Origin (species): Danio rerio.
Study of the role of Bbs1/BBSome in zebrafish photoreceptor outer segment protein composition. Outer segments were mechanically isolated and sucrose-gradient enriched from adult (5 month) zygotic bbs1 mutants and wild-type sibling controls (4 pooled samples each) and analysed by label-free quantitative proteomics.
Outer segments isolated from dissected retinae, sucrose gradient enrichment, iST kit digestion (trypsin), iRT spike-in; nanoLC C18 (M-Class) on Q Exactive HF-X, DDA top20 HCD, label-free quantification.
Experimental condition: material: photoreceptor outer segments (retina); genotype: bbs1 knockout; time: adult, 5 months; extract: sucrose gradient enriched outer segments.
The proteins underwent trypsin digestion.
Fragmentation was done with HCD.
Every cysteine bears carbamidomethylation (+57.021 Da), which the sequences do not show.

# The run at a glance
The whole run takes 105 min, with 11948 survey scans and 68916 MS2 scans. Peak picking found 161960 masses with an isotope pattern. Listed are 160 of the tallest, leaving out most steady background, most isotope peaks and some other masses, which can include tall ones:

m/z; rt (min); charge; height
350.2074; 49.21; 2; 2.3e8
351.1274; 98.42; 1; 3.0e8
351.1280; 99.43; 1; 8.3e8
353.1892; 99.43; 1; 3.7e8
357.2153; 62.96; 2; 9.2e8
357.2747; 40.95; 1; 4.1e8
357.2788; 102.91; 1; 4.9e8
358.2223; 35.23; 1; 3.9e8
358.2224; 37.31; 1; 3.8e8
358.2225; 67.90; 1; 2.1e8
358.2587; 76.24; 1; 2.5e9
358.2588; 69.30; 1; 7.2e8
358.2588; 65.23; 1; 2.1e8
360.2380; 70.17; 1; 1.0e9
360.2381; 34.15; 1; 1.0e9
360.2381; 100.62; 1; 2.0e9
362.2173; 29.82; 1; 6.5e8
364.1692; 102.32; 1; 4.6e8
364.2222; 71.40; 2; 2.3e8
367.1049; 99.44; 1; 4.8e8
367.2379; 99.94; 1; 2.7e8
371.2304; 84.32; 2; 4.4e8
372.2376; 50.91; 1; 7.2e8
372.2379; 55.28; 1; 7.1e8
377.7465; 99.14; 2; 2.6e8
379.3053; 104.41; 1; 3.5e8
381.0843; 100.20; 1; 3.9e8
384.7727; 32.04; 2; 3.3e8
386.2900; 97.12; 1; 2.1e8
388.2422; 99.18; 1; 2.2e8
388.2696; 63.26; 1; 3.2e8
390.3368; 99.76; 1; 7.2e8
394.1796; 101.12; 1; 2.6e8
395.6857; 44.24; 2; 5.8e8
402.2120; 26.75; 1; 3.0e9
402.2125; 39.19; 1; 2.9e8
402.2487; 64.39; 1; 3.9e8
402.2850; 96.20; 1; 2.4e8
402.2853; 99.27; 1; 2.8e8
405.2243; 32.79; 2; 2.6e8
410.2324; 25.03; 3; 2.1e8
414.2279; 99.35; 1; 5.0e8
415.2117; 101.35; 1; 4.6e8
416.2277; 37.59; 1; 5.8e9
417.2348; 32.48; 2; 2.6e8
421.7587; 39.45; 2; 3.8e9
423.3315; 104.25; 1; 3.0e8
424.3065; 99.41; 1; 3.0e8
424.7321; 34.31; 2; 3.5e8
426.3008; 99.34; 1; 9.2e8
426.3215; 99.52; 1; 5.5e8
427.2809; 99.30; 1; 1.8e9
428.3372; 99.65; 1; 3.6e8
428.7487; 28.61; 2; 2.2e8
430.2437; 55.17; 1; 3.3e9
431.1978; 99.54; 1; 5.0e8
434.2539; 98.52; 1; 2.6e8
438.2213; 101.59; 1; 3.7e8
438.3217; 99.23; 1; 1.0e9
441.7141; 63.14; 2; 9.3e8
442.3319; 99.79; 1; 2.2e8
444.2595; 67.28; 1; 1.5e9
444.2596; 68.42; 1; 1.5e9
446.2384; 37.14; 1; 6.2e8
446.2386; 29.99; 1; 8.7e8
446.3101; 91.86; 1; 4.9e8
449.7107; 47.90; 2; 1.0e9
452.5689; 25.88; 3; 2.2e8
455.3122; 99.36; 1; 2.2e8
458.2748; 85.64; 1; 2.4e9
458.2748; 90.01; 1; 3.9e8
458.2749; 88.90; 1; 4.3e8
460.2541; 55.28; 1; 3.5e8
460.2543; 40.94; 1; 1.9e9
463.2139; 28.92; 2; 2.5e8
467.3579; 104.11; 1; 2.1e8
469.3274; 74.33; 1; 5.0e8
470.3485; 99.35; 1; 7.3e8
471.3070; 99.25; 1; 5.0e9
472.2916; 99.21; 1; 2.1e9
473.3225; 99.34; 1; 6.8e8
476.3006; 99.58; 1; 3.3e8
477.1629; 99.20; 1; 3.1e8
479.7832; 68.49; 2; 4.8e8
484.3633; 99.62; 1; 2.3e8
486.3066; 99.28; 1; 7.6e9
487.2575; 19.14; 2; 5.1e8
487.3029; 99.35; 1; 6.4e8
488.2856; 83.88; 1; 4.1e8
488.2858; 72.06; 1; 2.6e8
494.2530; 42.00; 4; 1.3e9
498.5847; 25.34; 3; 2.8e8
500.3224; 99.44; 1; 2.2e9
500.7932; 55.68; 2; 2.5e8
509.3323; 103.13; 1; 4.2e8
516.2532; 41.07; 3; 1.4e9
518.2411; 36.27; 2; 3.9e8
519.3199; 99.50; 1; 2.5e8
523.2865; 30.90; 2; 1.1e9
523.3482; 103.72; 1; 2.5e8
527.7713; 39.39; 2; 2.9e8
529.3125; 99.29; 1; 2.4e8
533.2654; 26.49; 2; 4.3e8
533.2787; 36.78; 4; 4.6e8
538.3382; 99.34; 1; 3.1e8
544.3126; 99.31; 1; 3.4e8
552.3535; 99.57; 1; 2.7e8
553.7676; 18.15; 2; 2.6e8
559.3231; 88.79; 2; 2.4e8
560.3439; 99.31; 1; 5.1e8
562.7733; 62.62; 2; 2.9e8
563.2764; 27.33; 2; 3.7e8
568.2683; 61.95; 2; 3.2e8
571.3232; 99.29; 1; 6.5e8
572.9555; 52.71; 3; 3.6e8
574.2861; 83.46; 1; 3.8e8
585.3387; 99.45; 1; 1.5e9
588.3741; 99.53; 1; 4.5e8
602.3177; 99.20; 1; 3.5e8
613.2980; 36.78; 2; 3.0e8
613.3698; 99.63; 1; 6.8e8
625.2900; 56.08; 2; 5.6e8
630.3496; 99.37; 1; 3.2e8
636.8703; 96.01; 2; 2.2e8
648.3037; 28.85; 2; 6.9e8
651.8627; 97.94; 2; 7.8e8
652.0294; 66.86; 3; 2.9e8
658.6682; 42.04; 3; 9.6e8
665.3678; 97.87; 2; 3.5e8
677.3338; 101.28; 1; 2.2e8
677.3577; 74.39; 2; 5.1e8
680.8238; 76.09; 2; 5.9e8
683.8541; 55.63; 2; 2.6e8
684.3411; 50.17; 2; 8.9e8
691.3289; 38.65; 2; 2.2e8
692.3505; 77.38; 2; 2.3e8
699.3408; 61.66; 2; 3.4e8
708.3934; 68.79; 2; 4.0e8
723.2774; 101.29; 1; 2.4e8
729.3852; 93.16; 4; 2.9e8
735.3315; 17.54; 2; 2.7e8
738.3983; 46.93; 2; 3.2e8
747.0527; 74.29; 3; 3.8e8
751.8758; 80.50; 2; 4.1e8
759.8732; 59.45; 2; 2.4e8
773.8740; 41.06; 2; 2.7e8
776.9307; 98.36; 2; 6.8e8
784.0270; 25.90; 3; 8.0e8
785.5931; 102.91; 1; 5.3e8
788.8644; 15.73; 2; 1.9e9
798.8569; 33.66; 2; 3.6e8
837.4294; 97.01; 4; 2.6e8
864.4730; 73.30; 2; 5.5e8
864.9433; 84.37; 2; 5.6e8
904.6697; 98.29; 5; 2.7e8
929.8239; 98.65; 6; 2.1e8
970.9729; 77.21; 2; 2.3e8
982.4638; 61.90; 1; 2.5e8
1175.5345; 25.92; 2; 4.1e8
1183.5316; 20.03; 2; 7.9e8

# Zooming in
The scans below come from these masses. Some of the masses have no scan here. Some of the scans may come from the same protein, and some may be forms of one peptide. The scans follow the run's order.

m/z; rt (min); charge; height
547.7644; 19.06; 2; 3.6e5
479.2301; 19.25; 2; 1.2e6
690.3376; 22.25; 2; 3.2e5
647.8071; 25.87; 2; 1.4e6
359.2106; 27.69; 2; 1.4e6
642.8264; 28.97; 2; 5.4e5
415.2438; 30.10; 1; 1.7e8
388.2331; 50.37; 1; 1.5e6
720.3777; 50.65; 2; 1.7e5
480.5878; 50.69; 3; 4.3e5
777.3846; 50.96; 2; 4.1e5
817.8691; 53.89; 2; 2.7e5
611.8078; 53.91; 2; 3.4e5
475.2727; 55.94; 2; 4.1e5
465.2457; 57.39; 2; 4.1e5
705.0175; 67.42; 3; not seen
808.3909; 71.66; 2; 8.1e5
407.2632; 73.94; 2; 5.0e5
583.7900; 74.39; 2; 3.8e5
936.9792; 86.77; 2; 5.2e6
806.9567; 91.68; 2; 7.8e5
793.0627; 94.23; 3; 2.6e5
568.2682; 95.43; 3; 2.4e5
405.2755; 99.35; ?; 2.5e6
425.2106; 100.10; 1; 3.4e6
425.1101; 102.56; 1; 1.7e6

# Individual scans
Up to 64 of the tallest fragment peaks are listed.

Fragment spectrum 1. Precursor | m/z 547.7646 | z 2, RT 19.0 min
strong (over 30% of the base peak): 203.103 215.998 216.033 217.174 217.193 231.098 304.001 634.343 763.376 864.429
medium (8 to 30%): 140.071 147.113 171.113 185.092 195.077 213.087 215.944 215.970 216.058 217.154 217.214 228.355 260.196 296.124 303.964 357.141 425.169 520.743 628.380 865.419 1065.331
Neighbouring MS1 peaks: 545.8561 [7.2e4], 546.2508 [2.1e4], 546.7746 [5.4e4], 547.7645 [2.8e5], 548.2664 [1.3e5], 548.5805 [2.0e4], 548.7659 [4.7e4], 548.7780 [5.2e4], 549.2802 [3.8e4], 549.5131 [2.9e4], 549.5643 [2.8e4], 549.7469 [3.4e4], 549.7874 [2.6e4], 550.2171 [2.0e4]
Peak identities:
  147.113 y(1)
  260.196 y(2)
  634.343 y(6)
  763.376 y(7)
  864.429 y(8)
  231.098 b(2)
  213.087 b(2)-18
  203.103 a(2)
Sequence: ETTEGTSEIK [99%]
Protein: CaM kinase-like vesicle-associated protein (camkvl, A0A8M3ANJ4)

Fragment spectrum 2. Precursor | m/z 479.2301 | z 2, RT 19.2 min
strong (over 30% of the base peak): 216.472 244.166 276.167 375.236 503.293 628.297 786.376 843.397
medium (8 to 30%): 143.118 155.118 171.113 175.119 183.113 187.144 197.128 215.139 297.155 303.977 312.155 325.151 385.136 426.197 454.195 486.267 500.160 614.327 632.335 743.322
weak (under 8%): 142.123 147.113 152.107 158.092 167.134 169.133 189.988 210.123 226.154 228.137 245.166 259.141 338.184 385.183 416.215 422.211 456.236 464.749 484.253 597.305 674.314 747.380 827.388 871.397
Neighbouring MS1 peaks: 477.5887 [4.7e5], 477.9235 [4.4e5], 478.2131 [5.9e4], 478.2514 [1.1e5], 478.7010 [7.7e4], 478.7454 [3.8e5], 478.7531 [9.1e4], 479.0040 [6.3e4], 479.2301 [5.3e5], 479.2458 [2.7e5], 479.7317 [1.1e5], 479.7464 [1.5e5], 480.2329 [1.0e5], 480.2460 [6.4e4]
Peak identities:
  147.113 y(1)
  244.166 y(2)
  416.215 y(4)
  628.297 y(6)
  743.322 y(7)
  215.139 b(2)
  226.154 y(2)-18
  197.128 b(2)-18
  312.155 b(3)-18
  187.144 a(2)
Sequence: LTDPDGDPK [99%]
Protein: SEC14-like lipid-binding 8 (sec14l8, A2BIR0)

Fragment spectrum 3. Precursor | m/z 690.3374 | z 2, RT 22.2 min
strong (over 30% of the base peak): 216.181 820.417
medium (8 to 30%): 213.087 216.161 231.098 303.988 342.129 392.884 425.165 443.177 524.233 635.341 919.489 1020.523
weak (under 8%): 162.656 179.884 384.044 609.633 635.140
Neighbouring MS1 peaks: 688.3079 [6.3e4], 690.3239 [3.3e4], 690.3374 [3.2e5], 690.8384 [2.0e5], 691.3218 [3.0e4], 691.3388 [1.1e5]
Peak identities:
  635.341 y(6)
  820.417 y(8)
  919.489 y(9)
  1020.523 y(10)
  231.098 b(2)
  213.087 b(2)-18
  342.129 b(3)-18
  443.177 b(4)-18
Sequence: ETETVGQSNSSLK [90%]
Protein: CaM kinase-like vesicle-associated protein (camkvl, A0A8M3ANJ4)

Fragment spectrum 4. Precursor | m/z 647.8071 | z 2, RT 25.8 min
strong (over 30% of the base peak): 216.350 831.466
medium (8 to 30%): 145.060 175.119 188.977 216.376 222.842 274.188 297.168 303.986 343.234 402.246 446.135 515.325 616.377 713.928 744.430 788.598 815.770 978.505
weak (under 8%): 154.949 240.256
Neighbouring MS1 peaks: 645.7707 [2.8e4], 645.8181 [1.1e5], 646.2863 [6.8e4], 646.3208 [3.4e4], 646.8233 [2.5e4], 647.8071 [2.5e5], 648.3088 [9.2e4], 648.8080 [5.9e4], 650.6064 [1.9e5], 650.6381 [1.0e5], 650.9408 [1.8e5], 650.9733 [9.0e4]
Peak identities: -
Sequence: no reliable match

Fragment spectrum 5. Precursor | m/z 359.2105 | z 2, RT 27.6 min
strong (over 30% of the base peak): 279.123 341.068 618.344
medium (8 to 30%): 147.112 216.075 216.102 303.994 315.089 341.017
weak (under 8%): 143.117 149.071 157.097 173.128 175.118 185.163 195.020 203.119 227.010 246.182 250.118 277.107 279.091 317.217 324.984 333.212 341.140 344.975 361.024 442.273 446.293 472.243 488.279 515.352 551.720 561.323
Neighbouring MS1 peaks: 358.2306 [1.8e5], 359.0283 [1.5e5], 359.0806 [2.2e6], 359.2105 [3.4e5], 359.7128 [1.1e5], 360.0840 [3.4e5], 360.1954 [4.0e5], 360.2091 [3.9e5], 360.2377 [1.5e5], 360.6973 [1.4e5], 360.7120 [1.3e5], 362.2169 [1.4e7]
Peak identities:
  147.112 y(1)
  246.182 y(2)
  333.212 y(3)
  446.293 y(4)
  561.323 y(5)
  618.344 y(6)
  157.097 b(2)
  472.243 b(5)
Sequence: VGDLSVK [99%]
Protein: SEC14-like lipid-binding 8 (sec14l8, A2BIR0)

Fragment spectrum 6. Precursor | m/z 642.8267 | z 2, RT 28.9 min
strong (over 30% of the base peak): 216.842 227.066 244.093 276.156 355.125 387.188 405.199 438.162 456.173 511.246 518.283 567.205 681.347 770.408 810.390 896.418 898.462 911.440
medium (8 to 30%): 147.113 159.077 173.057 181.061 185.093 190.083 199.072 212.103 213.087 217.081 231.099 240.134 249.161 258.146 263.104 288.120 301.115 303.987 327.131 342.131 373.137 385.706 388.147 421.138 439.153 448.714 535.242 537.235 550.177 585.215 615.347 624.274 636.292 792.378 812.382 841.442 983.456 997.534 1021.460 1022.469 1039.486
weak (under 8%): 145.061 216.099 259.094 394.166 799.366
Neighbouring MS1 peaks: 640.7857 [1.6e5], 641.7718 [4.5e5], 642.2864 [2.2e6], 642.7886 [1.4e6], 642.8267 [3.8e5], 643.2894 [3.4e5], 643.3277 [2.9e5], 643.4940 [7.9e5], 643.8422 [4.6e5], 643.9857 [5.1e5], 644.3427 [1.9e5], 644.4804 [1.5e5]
Peak identities:
  147.113 y(1)
  770.408 y(7)
  385.706 y(7)^2+
  841.442 y(8)
  898.462 y(9)
  997.534 y(10)
  159.077 b(2)
  288.120 b(3)
  387.188 b(4)
Sequence: SAEVGAPSEVNPK [99%]
Protein: CaM kinase-like vesicle-associated protein (camkvl, A0A8M3ANJ4)

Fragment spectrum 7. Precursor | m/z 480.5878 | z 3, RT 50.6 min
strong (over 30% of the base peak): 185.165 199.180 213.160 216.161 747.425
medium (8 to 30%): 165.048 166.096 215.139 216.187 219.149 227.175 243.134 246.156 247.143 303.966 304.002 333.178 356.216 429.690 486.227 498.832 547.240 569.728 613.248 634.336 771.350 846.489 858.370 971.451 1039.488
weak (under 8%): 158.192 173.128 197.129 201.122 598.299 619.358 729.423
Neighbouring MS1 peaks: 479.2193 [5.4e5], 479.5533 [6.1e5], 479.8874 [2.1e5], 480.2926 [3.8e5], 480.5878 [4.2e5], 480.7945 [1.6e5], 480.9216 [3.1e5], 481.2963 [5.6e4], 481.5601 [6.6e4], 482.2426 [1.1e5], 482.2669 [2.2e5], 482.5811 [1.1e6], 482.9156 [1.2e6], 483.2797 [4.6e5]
Peak identities:
  547.240 y(4)
  771.350 y(6)
  858.370 y(7)
  429.690 y(7)^2+
  971.451 y(8)
  486.227 y(8)^2+
  227.175 b(2)
  356.216 b(3)
  598.299 y(10)-18^2+
  199.180 a(2)
Sequence: ILEIISSHDEQR [99%]
Protein: Uncharacterized protein pcare2 (pcare2, A0ACD6B6U4)

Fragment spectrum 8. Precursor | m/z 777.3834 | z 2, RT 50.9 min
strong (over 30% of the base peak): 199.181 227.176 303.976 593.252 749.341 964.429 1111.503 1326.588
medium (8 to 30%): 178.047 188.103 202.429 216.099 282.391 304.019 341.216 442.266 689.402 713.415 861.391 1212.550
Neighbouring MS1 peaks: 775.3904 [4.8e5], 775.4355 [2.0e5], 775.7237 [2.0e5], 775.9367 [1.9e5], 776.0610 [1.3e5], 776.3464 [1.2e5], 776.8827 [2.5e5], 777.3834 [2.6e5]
Peak identities:
  593.252 y(5)
  749.341 y(7)
  964.429 y(9)
  1111.503 y(10)
  1212.550 y(11)
  1326.588 y(12)
  227.176 b(2)
  341.216 b(3)
  442.266 b(4)
  199.181 a(2)
  188.103 int. NT-28
  216.099 int. NT
Sequence: LINTFSQGVEDSSR as its M+1 isotope [90%]
Protein: Uncharacterized protein pcare2 (pcare2, A0ACD6B6U4)

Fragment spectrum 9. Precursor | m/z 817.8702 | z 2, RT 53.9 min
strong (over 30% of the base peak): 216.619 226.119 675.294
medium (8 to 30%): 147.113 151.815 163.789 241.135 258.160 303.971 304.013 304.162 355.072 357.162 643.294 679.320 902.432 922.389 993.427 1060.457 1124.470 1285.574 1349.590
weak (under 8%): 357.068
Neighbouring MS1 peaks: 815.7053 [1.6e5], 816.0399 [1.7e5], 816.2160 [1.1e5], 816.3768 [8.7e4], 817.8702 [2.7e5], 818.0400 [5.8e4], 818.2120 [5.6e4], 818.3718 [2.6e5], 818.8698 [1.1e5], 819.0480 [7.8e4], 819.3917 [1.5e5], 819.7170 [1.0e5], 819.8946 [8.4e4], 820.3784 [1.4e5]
Peak identities:
  679.320 y(5)
  922.389 y(7)
  993.427 y(8)
  1124.470 y(9)
  1349.590 y(11)
  675.294 y(11)^2+
  1285.574 y(11)-64
  643.294 y(11)-64^2+
  258.160 a(2)
Sequence: WVPQMADQEEVM[+15.9949]R [90%]
Protein: hydroxymethylglutaryl-CoA lyase (hmgcl, Q7ZV32)

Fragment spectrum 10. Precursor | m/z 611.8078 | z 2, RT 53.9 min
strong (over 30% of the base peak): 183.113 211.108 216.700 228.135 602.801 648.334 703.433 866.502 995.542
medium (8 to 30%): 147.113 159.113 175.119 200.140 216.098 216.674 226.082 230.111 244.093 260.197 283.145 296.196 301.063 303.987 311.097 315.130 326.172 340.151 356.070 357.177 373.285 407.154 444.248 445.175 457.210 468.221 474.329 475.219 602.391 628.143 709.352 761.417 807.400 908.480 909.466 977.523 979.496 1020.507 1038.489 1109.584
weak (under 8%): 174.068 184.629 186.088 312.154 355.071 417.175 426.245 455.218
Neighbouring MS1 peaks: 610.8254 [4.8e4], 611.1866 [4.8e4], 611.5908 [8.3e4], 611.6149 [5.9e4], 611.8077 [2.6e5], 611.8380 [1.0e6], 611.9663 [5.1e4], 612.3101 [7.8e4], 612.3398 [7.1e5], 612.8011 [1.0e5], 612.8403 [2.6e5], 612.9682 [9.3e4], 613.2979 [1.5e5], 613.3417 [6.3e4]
Peak identities:
  175.119 y(1)
  648.334 y(6)
  761.417 y(7)
  908.480 y(8)
  244.093 b(2)
  315.130 b(3)
  226.082 b(2)-18
  445.175 b(4)-17
  216.098 a(2)
  602.801 parent-18^2+
Sequence: QDAFLGSSIER [85%]; alternatively something unlisted [15%]
Protein: Uncharacterized protein pcare2 (pcare2, A0ACD6B6U4)
Further peaks fit a co-eluting peptide: LNEYTQTILK/2 at m/z 611.84, with y(1) 147.113, b(2) 228.135, y(2) 260.197, b(3) 357.177, y(4) 474.329, y(5) 602.391, y(6) 703.433, y(7) 866.502, y(8) 995.542, y(9) 1109.584

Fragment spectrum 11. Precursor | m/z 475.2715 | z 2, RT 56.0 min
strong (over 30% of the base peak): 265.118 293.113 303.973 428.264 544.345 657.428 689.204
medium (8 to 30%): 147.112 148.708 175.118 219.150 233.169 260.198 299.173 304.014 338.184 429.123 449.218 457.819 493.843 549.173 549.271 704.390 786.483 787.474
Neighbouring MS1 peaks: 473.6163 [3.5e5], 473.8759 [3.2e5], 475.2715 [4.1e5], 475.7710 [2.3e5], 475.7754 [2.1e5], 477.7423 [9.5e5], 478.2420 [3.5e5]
Peak identities:
  147.112 y(1)
  260.198 y(2)
  544.345 y(5)
  657.428 y(6)
  293.113 b(2)
  265.118 a(2)
  299.173 int. IGQ
Sequence: YEIGQVLK [99%]
Protein: CaM kinase-like vesicle-associated protein (camkvl, A0A8M3ANJ4)

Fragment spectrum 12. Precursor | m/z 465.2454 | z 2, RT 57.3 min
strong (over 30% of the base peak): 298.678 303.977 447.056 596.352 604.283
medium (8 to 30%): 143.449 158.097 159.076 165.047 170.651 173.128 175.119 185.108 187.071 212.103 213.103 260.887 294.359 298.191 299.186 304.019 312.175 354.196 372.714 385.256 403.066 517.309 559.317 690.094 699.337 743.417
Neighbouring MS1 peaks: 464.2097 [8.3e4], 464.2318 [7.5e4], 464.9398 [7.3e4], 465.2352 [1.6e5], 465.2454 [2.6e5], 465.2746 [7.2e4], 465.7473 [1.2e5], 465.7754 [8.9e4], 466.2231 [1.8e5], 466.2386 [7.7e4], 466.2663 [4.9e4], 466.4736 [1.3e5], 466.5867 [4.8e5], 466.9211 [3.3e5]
Peak identities:
  175.119 y(1)
  385.256 y(3)
  596.352 y(5)
  298.678 y(5)^2+
  743.417 y(6)
  187.071 b(2)
  159.076 a(2)
Sequence: GEFPNPLR [70%]; alternatively something unlisted [30%]
Protein: Platelet-activating factor acetylhydrolase IB subunit alpha2 isoform X1 (pafah1b2, A0AC58JK74), if the peptide is right

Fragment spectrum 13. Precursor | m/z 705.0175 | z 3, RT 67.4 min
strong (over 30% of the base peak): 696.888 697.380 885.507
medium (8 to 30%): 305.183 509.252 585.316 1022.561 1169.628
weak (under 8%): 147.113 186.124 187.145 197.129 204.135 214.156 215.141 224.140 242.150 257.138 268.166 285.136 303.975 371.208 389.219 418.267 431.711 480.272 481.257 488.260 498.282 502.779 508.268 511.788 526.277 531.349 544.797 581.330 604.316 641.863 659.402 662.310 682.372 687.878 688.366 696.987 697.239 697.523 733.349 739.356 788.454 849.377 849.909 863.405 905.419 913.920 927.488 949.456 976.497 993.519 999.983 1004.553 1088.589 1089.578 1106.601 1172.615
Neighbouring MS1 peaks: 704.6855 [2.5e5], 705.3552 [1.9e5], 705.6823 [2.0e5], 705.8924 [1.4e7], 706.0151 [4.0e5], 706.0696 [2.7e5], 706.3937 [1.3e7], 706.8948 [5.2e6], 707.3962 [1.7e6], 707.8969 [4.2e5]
Peak identities:
  147.113 y(1)
  662.310 y(7)
  733.349 y(8)
  849.909 y(16)^2+
  949.456 y(18)^2+
  999.983 y(19)^2+
  215.141 b(2)
  905.419 y(17)-17^2+
  197.129 b(2)-18
  268.166 b(3)-18
  187.145 a(2)
Sequence: ITAQDALTHEWIAGNGASEK as its M+1 isotope [85%]; alternatively something unlisted [15%]
Protein: CaM kinase-like vesicle-associated protein (camkvl, A0A8M3ANJ4)

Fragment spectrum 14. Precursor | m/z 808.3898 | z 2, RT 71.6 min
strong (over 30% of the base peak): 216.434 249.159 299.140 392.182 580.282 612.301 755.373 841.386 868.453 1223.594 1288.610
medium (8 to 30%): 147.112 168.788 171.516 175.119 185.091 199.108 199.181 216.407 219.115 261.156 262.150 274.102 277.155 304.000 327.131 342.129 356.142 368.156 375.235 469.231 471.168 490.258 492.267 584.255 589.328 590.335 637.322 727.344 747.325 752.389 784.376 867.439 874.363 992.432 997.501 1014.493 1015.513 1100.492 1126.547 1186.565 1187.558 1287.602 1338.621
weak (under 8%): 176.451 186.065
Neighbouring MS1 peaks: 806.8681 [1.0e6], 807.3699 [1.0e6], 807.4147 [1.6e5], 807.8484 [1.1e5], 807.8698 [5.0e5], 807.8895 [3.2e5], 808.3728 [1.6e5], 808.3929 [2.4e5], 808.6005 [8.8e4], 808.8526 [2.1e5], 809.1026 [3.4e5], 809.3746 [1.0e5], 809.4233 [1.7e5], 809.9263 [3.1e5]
Peak identities:
  147.112 y(1)
  261.156 y(3)
  755.373 y(7)
  868.453 y(8)
  997.501 y(9)
  1126.547 y(10)
  1223.594 y(11)
  612.301 y(11)^2+
  1338.621 y(12)
  277.155 b(2)
  392.182 b(3)
  747.325 b(6)
  249.159 a(2)
  342.129 int. DPE
  356.142 int. PEE
  469.231 int. PEEL
  637.322 int. PEELPA
Sequence: YIDPEELPAYYGGK as its M+1 isotope [99%]
Protein: SEC14-like lipid-binding 8 (sec14l8, A2BIR0)

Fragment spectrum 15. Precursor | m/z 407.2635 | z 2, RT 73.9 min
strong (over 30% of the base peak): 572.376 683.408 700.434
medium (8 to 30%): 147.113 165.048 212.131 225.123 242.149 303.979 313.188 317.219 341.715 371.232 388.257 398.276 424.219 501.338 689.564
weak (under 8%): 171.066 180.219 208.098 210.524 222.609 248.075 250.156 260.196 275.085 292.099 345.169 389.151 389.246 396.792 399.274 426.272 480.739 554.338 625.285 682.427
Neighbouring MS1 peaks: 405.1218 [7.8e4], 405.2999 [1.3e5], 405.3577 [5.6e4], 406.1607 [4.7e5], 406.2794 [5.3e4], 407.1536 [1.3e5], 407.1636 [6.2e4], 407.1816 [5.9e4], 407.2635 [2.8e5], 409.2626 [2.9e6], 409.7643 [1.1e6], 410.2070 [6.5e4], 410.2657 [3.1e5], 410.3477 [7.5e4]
Peak identities:
  147.113 y(1)
  388.257 y(3)
  501.338 y(4)
  572.376 y(5)
  700.434 y(6)
  242.149 b(2)
  313.188 b(3)
  426.272 b(4)
  371.232 y(3)-17
  683.408 y(6)-17
  225.123 b(2)-17
  398.276 a(4)
Sequence: LQAIIQK [25%]; alternatively LQALLQK [25%]; alternatively IQAIIQK [25%]; alternatively something unlisted [25%]
Protein: Uncharacterized protein isoform X1 (LOC100329848, A0AC58IZY6), if the peptide is right

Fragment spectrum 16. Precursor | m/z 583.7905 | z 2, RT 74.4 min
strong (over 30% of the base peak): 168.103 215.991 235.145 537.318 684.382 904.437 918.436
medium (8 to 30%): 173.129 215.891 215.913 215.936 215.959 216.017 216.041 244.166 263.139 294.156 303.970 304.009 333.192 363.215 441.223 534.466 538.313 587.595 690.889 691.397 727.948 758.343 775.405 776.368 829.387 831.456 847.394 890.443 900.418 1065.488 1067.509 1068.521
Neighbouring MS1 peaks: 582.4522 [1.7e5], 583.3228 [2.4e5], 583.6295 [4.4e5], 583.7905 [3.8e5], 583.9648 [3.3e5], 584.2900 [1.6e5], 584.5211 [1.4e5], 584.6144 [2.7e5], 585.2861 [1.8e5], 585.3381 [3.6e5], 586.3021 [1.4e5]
Peak identities:
  333.192 y(2)
  775.405 y(6)
  904.437 y(7)
  1067.509 y(8)
  263.139 b(2)
  235.145 a(2)
  1068.521 y(8) isotope
Sequence: VYEDVLDWK [99%]
Protein: Uncharacterized protein si:rp71-36a1.3 (si:rp71-36a1.3, A0A8M1RTG2)

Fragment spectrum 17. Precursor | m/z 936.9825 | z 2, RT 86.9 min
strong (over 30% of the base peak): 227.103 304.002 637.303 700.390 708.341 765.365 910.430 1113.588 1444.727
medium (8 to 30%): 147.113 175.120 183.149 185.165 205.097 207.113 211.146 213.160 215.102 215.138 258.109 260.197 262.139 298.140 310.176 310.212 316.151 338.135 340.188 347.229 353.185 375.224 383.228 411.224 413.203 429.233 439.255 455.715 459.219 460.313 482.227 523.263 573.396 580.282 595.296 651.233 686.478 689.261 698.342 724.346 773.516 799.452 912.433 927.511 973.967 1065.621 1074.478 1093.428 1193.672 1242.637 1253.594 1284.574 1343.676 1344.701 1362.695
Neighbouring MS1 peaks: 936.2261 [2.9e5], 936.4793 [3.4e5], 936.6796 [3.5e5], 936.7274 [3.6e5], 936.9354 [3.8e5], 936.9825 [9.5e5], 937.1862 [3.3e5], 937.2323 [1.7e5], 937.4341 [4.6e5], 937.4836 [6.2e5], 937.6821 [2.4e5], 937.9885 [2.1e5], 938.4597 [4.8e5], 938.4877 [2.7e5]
Peak identities:
  147.113 y(1)
  262.139 y(2)
  375.224 y(3)
  700.390 y(6)
  799.452 y(7)
  927.511 y(8)
  1113.588 y(9)
  1242.637 y(10)
  1343.676 y(11)
  1444.727 y(12)
  215.102 b(2)
  316.151 b(3)
  429.233 b(4)
  298.140 b(3)-18
  411.224 b(4)-18
  1253.594 b(11)-17
  439.255 int. PEVI
Sequence: VDTITTEWQVPEVIDK [99%]
Protein: SEC14-like lipid-binding 8 (sec14l8, A2BIR0)

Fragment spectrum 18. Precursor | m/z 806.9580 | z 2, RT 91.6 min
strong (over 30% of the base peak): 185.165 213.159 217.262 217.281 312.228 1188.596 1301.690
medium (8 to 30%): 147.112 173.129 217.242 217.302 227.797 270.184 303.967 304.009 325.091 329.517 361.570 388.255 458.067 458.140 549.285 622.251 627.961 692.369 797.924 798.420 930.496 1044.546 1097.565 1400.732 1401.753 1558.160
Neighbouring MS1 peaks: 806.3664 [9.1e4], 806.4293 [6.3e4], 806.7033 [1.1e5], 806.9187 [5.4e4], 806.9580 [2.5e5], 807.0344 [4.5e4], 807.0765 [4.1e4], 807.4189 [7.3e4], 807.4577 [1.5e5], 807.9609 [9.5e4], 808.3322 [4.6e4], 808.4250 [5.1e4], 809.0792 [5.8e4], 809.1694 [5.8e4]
Peak identities:
  147.112 y(1)
  388.255 y(3)
  930.496 y(7)
  1044.546 y(8)
  1188.596 y(10)
  1301.690 y(11)
  213.159 b(2)
  312.228 b(3)
  692.369 y(12)-17^2+
  185.165 a(2)
Sequence: VIVLGSNWQEVLQK [99%]
Protein: SEC14-like lipid-binding 8 (sec14l8, A2BIR0)

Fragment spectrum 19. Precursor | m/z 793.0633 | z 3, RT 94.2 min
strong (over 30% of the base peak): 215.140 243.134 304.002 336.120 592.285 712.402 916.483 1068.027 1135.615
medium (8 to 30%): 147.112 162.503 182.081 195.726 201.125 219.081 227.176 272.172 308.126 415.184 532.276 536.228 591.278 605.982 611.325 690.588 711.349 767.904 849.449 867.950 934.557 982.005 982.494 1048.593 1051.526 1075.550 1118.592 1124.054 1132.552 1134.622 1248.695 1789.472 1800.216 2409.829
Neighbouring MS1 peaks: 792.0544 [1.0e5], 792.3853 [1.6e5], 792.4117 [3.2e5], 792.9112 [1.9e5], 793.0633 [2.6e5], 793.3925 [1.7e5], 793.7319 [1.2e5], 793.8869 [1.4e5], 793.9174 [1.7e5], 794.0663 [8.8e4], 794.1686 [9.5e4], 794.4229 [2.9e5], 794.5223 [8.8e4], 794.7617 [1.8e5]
Peak identities:
  272.172 y(2)
  712.402 y(6)
  849.449 y(7)
  1051.526 y(9)
  711.349 y(12)^2+
  767.904 y(13)^2+
  867.950 y(15)^2+
  916.483 y(16)^2+
  982.005 y(17)^2+
  1068.027 y(19)^2+
  1132.552 y(20)^2+
  243.134 b(2)
  415.184 b(4)
  1124.054 y(20)-17^2+
  215.140 a(2)
  201.125 int. SL
  227.176 int. LL
Sequence: IEGDMPSLLEQISDHPETLPR [99%]
Protein: CaM kinase-like vesicle-associated protein (camkvl, A0A8M3ANJ4)

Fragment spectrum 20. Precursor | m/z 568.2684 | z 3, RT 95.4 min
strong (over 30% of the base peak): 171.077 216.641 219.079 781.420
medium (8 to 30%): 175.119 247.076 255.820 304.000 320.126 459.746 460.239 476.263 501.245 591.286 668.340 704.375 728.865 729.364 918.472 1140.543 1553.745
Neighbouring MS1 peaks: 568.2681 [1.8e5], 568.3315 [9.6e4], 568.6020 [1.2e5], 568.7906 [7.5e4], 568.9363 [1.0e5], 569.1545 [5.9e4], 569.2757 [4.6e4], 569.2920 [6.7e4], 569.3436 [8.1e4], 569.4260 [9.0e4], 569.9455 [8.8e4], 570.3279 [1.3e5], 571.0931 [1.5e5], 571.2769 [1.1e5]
Peak identities:
  175.119 y(1)
  668.340 y(6)
  781.420 y(7)
  918.472 y(8)
  459.746 y(8)^2+
  728.865 y(12)^2+
  247.076 b(2)
  219.079 a(2)
  729.364 y(12)^2+ isotope
Sequence: DMFDYLHLTASAYR [90%]
Protein: Platelet-activating factor acetylhydrolase IB subunit alpha2 isoform X1 (pafah1b2, A0AC58JK74)

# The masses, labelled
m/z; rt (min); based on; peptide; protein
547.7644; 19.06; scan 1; ETTEGTSEIK; camkvl
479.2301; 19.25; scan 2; LTDPDGDPK; sec14l8
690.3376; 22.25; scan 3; ETETVGQSNSSLK; camkvl
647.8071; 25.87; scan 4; unlabelled; -
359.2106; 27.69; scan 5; VGDLSVK; sec14l8
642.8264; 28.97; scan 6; SAEVGAPSEVNPK; camkvl
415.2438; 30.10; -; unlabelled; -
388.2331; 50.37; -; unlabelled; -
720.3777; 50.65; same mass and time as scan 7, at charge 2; ILEIISSHDEQR; pcare2
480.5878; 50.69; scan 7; ILEIISSHDEQR; pcare2
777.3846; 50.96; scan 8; LINTFSQGVEDSSR as its M+1 isotope; pcare2
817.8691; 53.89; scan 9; WVPQMADQEEVM[+15.9949]R; hmgcl
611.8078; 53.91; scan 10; QDAFLGSSIER; pcare2
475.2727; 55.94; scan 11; YEIGQVLK; camkvl
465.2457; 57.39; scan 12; GEFPNPLR (uncertain); pafah1b2, if the peptide is right
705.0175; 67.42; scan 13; ITAQDALTHEWIAGNGASEK as its M+1 isotope; camkvl
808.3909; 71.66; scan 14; YIDPEELPAYYGGK as its M+1 isotope; sec14l8
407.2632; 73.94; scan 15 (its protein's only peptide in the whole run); LQAIIQK (only a guess); Uncharacterized protein isoform X1 (A0AC58IZY6), if the peptide is right (rests on one peptide)
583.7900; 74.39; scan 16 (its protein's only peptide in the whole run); VYEDVLDWK; si:rp71-36a1.3 (rests on one peptide)
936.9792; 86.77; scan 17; VDTITTEWQVPEVIDK; sec14l8
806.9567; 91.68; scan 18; VIVLGSNWQEVLQK; sec14l8
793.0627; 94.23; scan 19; IEGDMPSLLEQISDHPETLPR; camkvl
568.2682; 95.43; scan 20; DMFDYLHLTASAYR; pafah1b2
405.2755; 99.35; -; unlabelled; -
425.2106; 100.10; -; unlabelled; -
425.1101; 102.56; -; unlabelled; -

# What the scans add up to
- Scans 1, 3, 6, 11, 13 and 19: 6 peptides of CaM kinase-like vesicle-associated protein (camkvl, A0A8M3ANJ4). These scans cover residues 30-37, 281-300, 398-410, 421-430, 541-553 and 651-671 of its 759 residues.
- Scans 2, 5, 14, 17 and 18: 5 peptides of SEC14-like lipid-binding 8 (sec14l8, A2BIR0). These scans cover residues 5-11, 68-83 and 218-254 of its 395 residues.
- Scans 7, 8 and 10: 3 peptides of Uncharacterized protein pcare2 (pcare2, A0ACD6B6U4). These scans cover residues 85-96, 556-569 and 681-691 of its 859 residues.